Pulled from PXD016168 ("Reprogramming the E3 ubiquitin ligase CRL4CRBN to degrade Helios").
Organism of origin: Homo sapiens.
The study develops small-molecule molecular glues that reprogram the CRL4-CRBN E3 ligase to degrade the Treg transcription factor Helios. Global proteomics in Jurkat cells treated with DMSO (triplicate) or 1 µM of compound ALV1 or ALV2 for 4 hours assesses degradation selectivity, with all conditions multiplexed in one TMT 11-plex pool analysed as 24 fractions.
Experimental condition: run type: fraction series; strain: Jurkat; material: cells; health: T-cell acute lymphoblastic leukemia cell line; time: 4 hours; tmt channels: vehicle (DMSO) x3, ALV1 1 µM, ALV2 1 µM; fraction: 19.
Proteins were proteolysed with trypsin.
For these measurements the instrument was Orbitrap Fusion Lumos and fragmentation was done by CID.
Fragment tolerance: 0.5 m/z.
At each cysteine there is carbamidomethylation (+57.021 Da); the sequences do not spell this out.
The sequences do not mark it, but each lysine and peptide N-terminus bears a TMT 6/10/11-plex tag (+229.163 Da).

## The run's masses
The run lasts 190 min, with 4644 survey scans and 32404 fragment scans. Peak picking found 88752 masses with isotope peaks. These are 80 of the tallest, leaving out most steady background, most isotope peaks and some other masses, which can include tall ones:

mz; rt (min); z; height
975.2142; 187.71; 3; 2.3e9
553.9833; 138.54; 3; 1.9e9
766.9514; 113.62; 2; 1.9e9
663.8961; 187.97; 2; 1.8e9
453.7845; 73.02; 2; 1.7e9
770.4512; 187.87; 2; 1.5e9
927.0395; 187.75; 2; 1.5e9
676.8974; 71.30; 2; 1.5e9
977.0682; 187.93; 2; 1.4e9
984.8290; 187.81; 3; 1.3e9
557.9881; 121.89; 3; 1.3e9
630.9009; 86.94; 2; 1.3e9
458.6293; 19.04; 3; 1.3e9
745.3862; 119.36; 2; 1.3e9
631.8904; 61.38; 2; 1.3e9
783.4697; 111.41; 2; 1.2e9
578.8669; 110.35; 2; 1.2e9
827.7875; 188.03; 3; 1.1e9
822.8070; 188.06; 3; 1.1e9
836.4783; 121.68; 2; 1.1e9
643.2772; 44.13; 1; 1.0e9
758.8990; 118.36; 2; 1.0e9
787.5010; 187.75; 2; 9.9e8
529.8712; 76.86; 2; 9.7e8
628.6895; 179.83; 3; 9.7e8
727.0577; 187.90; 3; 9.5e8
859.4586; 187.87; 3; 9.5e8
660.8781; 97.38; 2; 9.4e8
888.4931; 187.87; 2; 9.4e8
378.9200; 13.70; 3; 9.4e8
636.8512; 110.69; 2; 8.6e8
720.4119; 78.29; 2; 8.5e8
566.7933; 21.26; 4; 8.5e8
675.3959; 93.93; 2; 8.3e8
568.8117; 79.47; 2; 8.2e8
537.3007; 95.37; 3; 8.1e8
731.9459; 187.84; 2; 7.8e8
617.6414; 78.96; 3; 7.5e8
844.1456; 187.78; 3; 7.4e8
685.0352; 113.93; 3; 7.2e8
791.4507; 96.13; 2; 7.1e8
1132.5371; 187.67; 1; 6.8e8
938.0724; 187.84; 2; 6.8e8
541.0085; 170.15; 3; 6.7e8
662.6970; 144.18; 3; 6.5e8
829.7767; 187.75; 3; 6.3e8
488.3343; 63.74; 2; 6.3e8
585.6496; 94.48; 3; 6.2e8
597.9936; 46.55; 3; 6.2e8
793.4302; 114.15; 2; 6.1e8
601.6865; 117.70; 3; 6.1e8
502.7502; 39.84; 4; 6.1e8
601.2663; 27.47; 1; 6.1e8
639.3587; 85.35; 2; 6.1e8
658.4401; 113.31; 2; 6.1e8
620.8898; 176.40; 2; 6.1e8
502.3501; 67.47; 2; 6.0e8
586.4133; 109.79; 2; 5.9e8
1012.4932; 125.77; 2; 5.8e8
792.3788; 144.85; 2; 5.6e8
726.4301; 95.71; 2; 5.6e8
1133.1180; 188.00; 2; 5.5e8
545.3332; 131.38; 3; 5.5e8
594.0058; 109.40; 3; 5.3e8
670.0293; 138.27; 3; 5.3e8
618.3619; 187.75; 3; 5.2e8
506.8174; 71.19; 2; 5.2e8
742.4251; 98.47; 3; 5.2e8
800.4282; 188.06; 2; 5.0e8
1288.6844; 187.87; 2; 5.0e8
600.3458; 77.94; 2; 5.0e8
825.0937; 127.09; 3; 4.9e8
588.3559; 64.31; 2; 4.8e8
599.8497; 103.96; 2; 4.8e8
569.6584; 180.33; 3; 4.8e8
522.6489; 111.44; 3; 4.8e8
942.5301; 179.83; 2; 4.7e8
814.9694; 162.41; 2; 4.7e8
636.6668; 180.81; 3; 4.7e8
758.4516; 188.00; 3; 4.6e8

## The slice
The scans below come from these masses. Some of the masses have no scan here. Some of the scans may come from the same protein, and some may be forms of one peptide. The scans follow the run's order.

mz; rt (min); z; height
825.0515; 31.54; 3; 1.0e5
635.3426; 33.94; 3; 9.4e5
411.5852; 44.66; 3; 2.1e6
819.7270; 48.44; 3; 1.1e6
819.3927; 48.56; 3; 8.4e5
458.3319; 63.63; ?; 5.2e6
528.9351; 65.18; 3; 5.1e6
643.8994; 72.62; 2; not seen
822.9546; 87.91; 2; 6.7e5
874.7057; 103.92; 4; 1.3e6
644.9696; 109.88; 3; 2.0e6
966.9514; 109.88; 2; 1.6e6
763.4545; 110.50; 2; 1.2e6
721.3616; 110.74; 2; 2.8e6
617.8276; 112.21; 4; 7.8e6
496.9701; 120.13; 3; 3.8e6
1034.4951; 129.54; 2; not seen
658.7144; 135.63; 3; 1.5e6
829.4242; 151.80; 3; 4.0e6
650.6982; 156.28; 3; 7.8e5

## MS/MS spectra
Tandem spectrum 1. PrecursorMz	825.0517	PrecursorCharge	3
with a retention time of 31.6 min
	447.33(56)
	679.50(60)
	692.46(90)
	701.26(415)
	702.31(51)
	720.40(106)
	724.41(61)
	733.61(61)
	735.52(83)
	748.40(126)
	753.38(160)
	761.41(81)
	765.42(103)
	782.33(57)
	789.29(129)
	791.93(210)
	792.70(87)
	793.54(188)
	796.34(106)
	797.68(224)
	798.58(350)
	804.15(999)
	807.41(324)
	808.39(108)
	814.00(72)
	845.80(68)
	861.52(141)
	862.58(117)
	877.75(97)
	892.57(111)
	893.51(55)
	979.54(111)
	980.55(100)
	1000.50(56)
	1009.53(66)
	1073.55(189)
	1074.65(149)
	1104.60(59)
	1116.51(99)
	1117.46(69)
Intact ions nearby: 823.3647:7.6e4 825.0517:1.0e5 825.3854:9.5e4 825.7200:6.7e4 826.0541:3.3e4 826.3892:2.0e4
Peptide: EIM(ox)QNPN(deam)GNLHSGDCLASNR, 0.70; or EIM(ox)Q(deam)NPNGNLHSGDCLASNR, 0.05; or other, 0.25
Localization is not certain.
Source protein: Isoform 3 of Serine-rich coiled-coil domain-containing protein 2 (CCSER2, Q9H7U1-3), if the peptide is right
Labelled peaks (best match): {"y4": 447.33, "b10(2+)": 679.50, "y13(2+)": 701.26, "y6": 720.40, "b5": 861.52, "b14(2+)": 877.75, "y8": 892.57, "y8 13C": 893.51, "y9": 979.54, "b7": 1073.55, "b7 13C": 1074.65, "y10": 1116.51, "y10 13C": 1117.46}

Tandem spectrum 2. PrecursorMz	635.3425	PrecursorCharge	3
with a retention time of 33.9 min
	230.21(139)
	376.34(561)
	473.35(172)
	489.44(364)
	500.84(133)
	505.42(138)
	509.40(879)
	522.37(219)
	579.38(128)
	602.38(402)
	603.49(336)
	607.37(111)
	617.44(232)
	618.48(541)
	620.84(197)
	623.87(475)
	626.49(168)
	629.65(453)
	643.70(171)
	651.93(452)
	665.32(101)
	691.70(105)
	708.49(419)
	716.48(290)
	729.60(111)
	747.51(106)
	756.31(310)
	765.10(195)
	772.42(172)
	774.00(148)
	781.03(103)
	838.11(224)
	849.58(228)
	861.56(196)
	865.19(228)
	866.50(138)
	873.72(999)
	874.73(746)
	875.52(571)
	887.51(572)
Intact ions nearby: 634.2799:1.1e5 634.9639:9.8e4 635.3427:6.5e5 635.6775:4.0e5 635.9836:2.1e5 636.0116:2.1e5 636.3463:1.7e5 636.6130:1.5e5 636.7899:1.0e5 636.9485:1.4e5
Peptide: NEEGLDRNEEIK, 0.99
Source protein: A-kinase anchor protein 1, mitochondrial (AKAP1, Q92667)
Labelled peaks: {"y1": 376.34, "b2": 473.35, "y2": 489.44, "y6(2+)": 509.40, "b7(2+)": 522.37, "b8(2+)": 579.38, "b3": 602.38, "y3": 618.48, "precursor-H2O(3+)": 629.65, "y9(2+)": 651.93, "b10(2+)": 708.49, "y10(2+)": 716.48, "y4": 747.51, "b11(2+)": 765.10, "y11(2+)": 781.03, "y5": 861.56, "b6": 887.51}

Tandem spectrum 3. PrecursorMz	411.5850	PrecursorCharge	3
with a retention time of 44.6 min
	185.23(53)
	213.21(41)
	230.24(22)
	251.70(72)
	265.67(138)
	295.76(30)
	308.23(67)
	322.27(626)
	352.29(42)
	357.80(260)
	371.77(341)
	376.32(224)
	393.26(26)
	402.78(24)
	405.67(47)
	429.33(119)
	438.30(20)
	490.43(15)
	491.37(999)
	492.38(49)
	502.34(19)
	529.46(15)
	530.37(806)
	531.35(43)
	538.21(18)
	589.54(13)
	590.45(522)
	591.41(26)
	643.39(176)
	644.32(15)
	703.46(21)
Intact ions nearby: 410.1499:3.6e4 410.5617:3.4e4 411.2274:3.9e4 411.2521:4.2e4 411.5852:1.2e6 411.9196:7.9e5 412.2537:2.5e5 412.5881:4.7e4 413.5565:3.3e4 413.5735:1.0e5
Peptide: QAQSVNK, 0.90
Source protein: Nebulin-related-anchoring protein (NRAP, Q86VF7)
Labelled peaks: {"y1": 376.32, "y5(2+)": 402.78, "b2 or b6(2+)": 429.33}

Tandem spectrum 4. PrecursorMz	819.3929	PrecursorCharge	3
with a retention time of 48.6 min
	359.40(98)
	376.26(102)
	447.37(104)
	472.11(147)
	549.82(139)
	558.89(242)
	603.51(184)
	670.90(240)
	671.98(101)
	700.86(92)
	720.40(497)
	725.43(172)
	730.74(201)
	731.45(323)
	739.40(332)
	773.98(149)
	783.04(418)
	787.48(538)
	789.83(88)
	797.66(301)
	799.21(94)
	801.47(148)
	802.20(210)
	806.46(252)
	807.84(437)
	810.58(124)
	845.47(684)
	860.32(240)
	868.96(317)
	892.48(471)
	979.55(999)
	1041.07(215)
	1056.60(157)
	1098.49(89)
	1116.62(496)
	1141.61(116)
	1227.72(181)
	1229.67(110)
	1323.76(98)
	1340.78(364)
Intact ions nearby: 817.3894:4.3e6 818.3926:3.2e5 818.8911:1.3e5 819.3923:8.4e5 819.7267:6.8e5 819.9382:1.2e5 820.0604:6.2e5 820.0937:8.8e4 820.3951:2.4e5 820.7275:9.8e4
Peptide: EIMQNPNGNLHSGDCLASNR, 0.99
Source protein: Isoform 3 of Serine-rich coiled-coil domain-containing protein 2 (CCSER2, Q9H7U1-3)
Labelled peaks: {"y3": 376.26, "y4": 447.37, "y10-H2O(2+)": 549.82, "y10(2+)": 558.89, "b3": 603.51, "b10(2+)": 670.90, "y13(2+)": 700.86, "y6": 720.40, "b4": 731.45, "b11(2+)": 739.40, "b12-H2O(2+)": 773.98, "b12(2+)": 783.04, "y15(2+)": 806.46, "b5": 845.47, "b14(2+)": 868.96, "y8": 892.48, "y9": 979.55, "b7": 1056.60, "y10": 1116.62, "b19(2+)": 1141.61, "b9": 1227.72, "y11": 1229.67, "b10-NH3": 1323.76, "b10": 1340.78}

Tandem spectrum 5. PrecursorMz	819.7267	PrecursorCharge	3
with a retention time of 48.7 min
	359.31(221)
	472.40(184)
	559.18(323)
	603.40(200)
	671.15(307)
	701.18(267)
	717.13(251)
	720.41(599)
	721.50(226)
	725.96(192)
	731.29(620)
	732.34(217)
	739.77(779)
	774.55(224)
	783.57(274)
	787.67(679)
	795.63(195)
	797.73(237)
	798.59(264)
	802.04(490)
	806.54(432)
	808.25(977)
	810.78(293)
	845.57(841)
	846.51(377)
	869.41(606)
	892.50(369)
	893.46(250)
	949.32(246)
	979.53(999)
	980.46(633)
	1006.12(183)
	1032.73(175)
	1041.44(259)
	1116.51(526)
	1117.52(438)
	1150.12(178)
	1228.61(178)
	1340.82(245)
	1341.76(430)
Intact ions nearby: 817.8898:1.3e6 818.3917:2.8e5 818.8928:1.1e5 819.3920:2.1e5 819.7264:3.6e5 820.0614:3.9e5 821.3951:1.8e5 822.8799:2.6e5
Peptide: EIMQNPN(deam)GNLHSGDCLASNR, 0.40; or EIMQNPNGN(deam)LHSGDCLASNR, 0.20; or EIMQN(deam)PNGNLHSGDCLASNR, 0.20; or other, 0.20
Source protein: Isoform 3 of Serine-rich coiled-coil domain-containing protein 2 (CCSER2, Q9H7U1-3)
Labelled peaks (best match): {"b1": 359.31, "b2": 472.40, "y10(2+)": 559.18, "b3": 603.40, "y13(2+)": 701.18, "y6": 720.41, "y6 13C": 721.50, "b11(2+)": 739.77, "b12-H2O(2+)": 774.55, "b12(2+)": 783.57, "b5": 845.57, "b5 13C": 846.51, "b14(2+)": 869.41, "y8": 892.50, "y8 13C": 893.46, "b15(2+)": 949.32, "y9": 979.53, "y9 13C": 980.46, "b16(2+)": 1006.12, "b17-H2O(2+)": 1032.73, "y10": 1116.51, "y10 13C": 1117.52, "b9": 1228.61, "b10": 1341.76}

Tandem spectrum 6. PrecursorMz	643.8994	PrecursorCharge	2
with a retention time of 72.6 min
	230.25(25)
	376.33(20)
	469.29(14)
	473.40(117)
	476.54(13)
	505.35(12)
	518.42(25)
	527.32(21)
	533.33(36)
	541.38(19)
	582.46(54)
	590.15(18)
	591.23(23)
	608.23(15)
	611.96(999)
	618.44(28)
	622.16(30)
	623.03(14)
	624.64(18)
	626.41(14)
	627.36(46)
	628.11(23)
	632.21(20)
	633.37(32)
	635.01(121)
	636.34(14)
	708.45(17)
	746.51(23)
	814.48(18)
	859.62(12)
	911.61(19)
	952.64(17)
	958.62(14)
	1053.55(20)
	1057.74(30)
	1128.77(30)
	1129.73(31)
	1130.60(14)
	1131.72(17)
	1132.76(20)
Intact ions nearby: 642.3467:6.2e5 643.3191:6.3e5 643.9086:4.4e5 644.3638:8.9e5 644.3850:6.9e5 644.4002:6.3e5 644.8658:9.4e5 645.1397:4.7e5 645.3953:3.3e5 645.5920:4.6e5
Peptide: VGM(ox)IPAPK, 0.98
Source protein: SURP and G-patch domain-containing protein 2 (SUGP2, Q8IX01)
Labelled peaks: {"y1": 376.33, "y2": 473.40, "y3-NH3": 527.32, "b3": 533.33, "a4": 618.44, "precursor-H2O(2+)": 635.01}

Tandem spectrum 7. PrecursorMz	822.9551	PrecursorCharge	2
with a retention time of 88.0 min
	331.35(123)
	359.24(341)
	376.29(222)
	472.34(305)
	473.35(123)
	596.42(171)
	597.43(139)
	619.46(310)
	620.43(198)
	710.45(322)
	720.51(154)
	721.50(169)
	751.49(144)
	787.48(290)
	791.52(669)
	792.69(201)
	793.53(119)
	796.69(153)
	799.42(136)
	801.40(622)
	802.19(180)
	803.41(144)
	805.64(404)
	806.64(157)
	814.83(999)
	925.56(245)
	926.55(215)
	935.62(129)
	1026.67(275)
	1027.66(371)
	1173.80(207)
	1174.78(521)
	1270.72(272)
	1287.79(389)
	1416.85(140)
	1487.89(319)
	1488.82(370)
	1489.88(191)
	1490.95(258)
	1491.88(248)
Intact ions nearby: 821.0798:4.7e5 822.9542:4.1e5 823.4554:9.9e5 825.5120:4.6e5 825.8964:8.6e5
Peptide: EIFTTNNGYK, 0.99
Source protein: Intraflagellar transport protein 52 homolog (IFT52, Q9Y366)
Labelled peaks: {"a1": 331.35, "b1": 359.24, "y1": 376.29, "b2": 472.34, "b2 13C": 473.35, "y3": 596.42, "b3": 619.46, "y4": 710.45, "b4": 720.51, "precursor-NH3(2+)": 814.83, "y6": 925.56, "b6": 935.62, "y7": 1026.67, "y8": 1173.80}

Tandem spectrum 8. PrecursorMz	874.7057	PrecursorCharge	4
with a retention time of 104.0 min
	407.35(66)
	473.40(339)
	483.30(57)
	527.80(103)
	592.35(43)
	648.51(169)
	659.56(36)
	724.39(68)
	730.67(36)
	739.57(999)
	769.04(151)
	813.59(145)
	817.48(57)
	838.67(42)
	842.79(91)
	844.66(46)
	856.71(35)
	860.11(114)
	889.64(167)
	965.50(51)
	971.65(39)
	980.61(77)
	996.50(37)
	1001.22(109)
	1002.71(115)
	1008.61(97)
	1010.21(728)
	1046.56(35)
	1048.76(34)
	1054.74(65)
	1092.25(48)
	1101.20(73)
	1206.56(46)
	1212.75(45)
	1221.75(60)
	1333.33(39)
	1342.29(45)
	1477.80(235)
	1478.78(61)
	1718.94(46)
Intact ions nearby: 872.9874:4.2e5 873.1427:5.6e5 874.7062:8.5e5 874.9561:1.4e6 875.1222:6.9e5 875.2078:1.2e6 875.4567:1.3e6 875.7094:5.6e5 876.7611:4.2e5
Peptide: TNLTSQSSTTNLPGSPGSPGSPGSPGSPGSVPK, 0.90
Source protein: Serine/threonine-protein phosphatase 4 regulatory subunit 3A (PPP4R3A, Q6IN85)
Labelled peaks: {"y6(2+)": 407.35, "y2": 473.40, "y9(2+)": 527.80, "y12(2+)": 648.51, "b12(2+)": 739.57, "y15(2+)": 769.04, "y6": 813.59, "b15(2+)": 860.11, "y18(2+)": 889.64, "b18-H2O(2+)": 971.65, "b18(2+)": 980.61, "y21-H2O(2+)": 1001.22, "y21(2+)": 1010.21, "y9": 1054.74, "b21-H2O(2+)": 1092.25, "b21(2+)": 1101.20, "b24-H2O(2+)": 1212.75, "b24(2+)": 1221.75, "b27-H2O(2+)": 1333.33, "b27(2+)": 1342.29, "b12": 1477.80, "b12 13C": 1478.78, "b15": 1718.94}

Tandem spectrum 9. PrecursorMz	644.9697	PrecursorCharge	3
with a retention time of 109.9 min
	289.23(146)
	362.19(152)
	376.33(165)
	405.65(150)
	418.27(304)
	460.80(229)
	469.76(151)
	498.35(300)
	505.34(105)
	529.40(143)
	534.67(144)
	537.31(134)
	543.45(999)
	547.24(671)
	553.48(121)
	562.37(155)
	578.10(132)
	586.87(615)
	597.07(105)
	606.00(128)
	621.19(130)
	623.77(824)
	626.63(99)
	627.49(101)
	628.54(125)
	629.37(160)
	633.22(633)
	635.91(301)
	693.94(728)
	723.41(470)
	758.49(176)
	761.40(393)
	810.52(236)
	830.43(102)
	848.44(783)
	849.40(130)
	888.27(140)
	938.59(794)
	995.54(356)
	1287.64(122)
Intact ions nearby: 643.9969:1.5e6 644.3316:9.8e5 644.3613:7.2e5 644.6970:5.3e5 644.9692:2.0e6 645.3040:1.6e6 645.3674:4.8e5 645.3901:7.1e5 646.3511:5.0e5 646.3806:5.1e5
Peptide: GYSWSQFSDVEENR, 0.99
Source protein: Bcl-2-like protein 1 (BCL2L1, Q07817)
Labelled peaks: {"y2": 289.23, "y3": 418.27, "b6(2+)": 469.76, "y8(2+)": 498.35, "b3": 537.31, "b7(2+)": 543.45, "y4": 547.24, "y9-H2O(2+)": 553.48, "y9(2+)": 562.37, "b8-H2O(2+)": 578.10, "b8(2+)": 586.87, "y10-H2O(2+)": 597.07, "y10(2+)": 606.00, "y5-NH3": 629.37, "b10(2+)": 693.94, "b4": 723.41, "b11(2+)": 758.49, "y6": 761.40, "b5": 810.52, "y7-H2O": 830.43, "y7": 848.44, "y7 13C": 849.40, "b6": 938.59, "y8": 995.54, "b9": 1287.64}

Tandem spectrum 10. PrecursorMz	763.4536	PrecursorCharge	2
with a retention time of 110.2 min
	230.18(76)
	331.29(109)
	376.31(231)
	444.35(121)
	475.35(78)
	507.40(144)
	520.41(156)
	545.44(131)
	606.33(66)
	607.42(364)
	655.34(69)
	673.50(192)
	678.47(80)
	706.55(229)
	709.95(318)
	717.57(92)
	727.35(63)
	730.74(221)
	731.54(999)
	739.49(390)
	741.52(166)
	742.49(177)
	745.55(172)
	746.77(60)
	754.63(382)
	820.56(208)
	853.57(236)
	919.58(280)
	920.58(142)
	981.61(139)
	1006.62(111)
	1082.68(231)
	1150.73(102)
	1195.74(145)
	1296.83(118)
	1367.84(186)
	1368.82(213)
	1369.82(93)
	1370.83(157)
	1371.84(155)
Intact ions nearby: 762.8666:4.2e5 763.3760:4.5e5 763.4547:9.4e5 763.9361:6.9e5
Peptide: TLTQFVSGSK, 0.99
Source protein: Activating transcription factor 7-interacting protein 1 (ATF7IP, Q6VMQ6)
Labelled peaks: {"b1": 331.29, "y1": 376.31, "b2": 444.35, "y3": 520.41, "b3": 545.44, "y4": 607.42, "b4-H2O": 655.34, "b4": 673.50, "y5": 706.55, "precursor-H2O(2+)": 754.63, "b5": 820.56, "y6": 853.57, "b6": 919.58, "b6 13C": 920.58, "y7": 981.61, "b7": 1006.62, "y8": 1082.68, "b9": 1150.73, "y9": 1195.74}

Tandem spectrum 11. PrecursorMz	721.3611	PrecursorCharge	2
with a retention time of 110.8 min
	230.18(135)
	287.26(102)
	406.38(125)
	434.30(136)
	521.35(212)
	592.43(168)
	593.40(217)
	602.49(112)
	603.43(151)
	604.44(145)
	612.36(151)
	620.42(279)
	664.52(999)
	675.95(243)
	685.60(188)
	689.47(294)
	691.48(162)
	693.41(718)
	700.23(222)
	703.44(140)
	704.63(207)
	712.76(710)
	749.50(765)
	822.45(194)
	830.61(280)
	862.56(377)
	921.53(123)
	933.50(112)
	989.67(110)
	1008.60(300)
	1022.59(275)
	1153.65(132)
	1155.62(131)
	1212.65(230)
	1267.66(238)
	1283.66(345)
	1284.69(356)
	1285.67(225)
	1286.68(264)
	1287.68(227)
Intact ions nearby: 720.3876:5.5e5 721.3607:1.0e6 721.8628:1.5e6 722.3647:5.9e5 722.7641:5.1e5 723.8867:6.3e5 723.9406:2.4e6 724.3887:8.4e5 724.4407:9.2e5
Peptide: GFSVELCMNR, 0.99
Source protein: Leucine-rich repeat-containing protein 42 (LRRC42, Q9Y546)
Labelled peaks: {"b1": 287.26, "a2": 406.38, "b2": 434.30, "b3": 521.35, "a4": 592.43, "b4-H2O": 602.49, "b4-NH3": 603.43, "b4": 620.42, "y5": 693.41, "precursor-H2O(2+)": 712.76, "b5": 749.50, "y6": 822.45, "b6": 862.56, "y7": 921.53, "y8": 1008.60, "b7": 1022.59, "b8": 1153.65, "y9": 1155.62, "b9": 1267.66}

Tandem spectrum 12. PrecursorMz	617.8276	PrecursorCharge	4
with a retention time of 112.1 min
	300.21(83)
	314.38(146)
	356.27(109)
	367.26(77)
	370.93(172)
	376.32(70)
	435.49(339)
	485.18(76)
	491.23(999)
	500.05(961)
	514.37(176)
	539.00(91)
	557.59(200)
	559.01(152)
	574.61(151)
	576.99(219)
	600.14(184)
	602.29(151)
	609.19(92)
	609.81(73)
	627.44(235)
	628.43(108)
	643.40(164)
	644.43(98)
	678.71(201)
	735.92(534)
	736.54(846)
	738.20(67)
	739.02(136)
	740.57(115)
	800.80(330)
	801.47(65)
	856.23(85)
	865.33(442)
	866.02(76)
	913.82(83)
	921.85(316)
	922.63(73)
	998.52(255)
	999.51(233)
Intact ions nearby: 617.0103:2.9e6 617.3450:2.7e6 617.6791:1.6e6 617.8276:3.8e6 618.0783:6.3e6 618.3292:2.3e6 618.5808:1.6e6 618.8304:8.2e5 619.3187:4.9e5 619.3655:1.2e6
Peptide: HFLLEEDKPEEPTAHAF, 0.99
Source protein: Fatty acid synthase (FASN, P49327)
Labelled peaks: {"b3(2+)": 314.38, "y3-H2O": 356.27, "b1": 367.26, "b4(2+)": 370.93, "b5(2+)": 435.49, "y11(3+) or b8(3+)": 491.23, "y9(2+) or b6(2+)": 500.05, "b2": 514.37, "b7(2+)": 557.59, "b3": 627.44, "b3 13C": 628.43, "y6": 643.40, "y10(2+)": 678.71, "y11(2+) or b8(2+)": 735.92, "b4": 740.57, "y12(2+)": 800.80, "y13(2+)": 865.33, "b11(2+)": 913.82, "y14(2+)": 921.85, "y9 or b6": 998.52}

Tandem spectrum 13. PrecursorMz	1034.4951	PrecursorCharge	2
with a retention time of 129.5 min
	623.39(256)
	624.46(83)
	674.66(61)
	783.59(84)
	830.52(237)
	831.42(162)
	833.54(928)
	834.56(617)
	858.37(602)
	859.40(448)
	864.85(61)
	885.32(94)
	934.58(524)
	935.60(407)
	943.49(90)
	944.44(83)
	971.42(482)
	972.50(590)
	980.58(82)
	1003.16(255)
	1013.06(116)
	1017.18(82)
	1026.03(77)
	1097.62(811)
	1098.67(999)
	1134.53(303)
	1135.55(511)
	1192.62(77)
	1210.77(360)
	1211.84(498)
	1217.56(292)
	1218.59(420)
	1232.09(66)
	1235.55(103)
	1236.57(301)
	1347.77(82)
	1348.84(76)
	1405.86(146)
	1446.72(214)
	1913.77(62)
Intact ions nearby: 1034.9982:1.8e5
Peptide: no confident match

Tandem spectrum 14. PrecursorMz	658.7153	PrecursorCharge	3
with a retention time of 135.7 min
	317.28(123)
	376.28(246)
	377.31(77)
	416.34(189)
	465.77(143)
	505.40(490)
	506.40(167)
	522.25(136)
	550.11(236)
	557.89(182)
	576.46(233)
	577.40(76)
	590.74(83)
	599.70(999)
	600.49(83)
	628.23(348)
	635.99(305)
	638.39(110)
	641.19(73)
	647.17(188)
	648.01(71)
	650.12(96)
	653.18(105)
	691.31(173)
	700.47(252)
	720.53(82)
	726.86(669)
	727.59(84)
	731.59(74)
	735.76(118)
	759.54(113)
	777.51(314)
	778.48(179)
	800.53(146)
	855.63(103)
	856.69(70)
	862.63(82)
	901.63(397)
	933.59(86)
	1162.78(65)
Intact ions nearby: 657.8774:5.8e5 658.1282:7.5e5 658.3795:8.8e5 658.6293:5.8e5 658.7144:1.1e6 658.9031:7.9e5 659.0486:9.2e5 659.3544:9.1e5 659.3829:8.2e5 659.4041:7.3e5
Peptide: no peptide assigned

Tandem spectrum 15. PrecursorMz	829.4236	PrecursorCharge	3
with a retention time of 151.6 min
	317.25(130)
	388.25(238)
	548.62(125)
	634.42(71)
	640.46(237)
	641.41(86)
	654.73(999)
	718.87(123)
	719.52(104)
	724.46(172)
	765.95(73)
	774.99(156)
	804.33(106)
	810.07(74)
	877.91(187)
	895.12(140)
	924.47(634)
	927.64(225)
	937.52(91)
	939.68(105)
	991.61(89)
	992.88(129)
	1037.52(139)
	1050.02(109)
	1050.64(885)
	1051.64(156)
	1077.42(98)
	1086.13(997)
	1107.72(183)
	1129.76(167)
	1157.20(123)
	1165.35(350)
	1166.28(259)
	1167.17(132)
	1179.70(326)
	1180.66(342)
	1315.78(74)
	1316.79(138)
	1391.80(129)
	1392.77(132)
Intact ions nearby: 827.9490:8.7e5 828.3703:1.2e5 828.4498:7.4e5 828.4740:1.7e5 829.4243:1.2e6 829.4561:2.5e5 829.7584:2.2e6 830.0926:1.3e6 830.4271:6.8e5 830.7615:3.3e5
Peptide: SPPELGERPDELGFVMDNVR, 0.99
Source protein: Plexin-A1 (PLXNA1, Q9UIW2)
Labelled peaks: {"b1": 317.25, "y3": 388.25, "b8(2+)": 548.62, "y5": 634.42, "b4": 640.46, "b4 13C": 641.41, "b10(2+)": 654.73, "b11(2+)": 718.87, "y19(3+)": 724.46, "b13(2+)": 804.33, "b14(2+)": 877.91, "y8": 937.52, "b7": 939.68, "b16(2+)": 992.88, "b17(2+)": 1050.02, "y9": 1050.64, "y9 13C": 1051.64, "y10": 1179.70, "y12": 1391.80, "y12 13C": 1392.77}

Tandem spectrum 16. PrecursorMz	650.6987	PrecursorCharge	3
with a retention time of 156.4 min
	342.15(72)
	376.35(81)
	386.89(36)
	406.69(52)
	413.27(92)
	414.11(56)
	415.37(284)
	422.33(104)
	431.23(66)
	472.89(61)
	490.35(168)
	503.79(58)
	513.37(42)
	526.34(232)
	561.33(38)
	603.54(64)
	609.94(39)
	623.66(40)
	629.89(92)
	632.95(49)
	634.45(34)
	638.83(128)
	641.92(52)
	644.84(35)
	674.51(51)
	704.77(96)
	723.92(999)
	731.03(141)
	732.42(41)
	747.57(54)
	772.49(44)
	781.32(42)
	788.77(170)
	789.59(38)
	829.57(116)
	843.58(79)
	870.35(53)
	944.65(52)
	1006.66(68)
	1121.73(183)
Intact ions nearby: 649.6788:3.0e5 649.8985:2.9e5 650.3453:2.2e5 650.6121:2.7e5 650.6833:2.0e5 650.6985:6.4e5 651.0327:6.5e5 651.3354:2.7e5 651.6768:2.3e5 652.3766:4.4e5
Peptide: LAVMQAYDPEINK, 0.99
Source protein: E3 ubiquitin-protein ligase TRIM13 (TRIM13, O60858)
Labelled peaks: {"y1": 376.35, "b6-H2O(2+)": 413.27, "y5(2+)": 415.37, "b6(2+)": 422.33, "y6(2+)": 472.89, "y2": 490.35, "b7(2+)": 503.79, "b3": 513.37, "b8(2+)": 561.33, "y3": 603.54, "b9(2+)": 609.94, "b10(2+)": 674.51, "b11(2+)": 731.03, "y4": 732.42, "b5": 772.49, "y5": 829.57, "b6": 843.58, "y6": 944.65, "b7": 1006.66, "b8": 1121.73}

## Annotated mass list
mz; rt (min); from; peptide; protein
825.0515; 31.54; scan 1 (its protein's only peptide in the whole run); EIM(ox)QNPN(deam)GNLHSGDCLASNR (uncertain); CCSER2, if the peptide is right (rests on one peptide)
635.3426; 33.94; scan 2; NEEGLDRNEEIK; AKAP1
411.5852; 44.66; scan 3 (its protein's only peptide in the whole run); QAQSVNK; NRAP (rests on one peptide)
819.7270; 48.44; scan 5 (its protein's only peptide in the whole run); EIMQNPN(deam)GNLHSGDCLASNR (uncertain); CCSER2 (rests on one peptide)
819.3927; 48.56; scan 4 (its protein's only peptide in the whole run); EIMQNPNGNLHSGDCLASNR; CCSER2 (rests on one peptide)
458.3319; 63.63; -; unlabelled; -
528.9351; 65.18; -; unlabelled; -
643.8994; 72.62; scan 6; VGM(ox)IPAPK; SUGP2
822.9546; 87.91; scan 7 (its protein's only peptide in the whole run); EIFTTNNGYK; IFT52 (rests on one peptide)
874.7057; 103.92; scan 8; TNLTSQSSTTNLPGSPGSPGSPGSPGSPGSVPK; PPP4R3A
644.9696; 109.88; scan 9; GYSWSQFSDVEENR; BCL2L1
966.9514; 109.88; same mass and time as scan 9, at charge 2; GYSWSQFSDVEENR; BCL2L1
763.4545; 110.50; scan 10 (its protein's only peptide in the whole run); TLTQFVSGSK; ATF7IP (rests on one peptide)
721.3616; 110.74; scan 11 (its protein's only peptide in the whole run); GFSVELCMNR; LRRC42 (rests on one peptide)
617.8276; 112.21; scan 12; HFLLEEDKPEEPTAHAF; FASN
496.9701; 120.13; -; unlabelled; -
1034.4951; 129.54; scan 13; unlabelled; -
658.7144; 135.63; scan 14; unlabelled; -
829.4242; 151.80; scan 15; SPPELGERPDELGFVMDNVR; PLXNA1
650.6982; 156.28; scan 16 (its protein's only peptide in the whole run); LAVMQAYDPEINK; TRIM13 (rests on one peptide)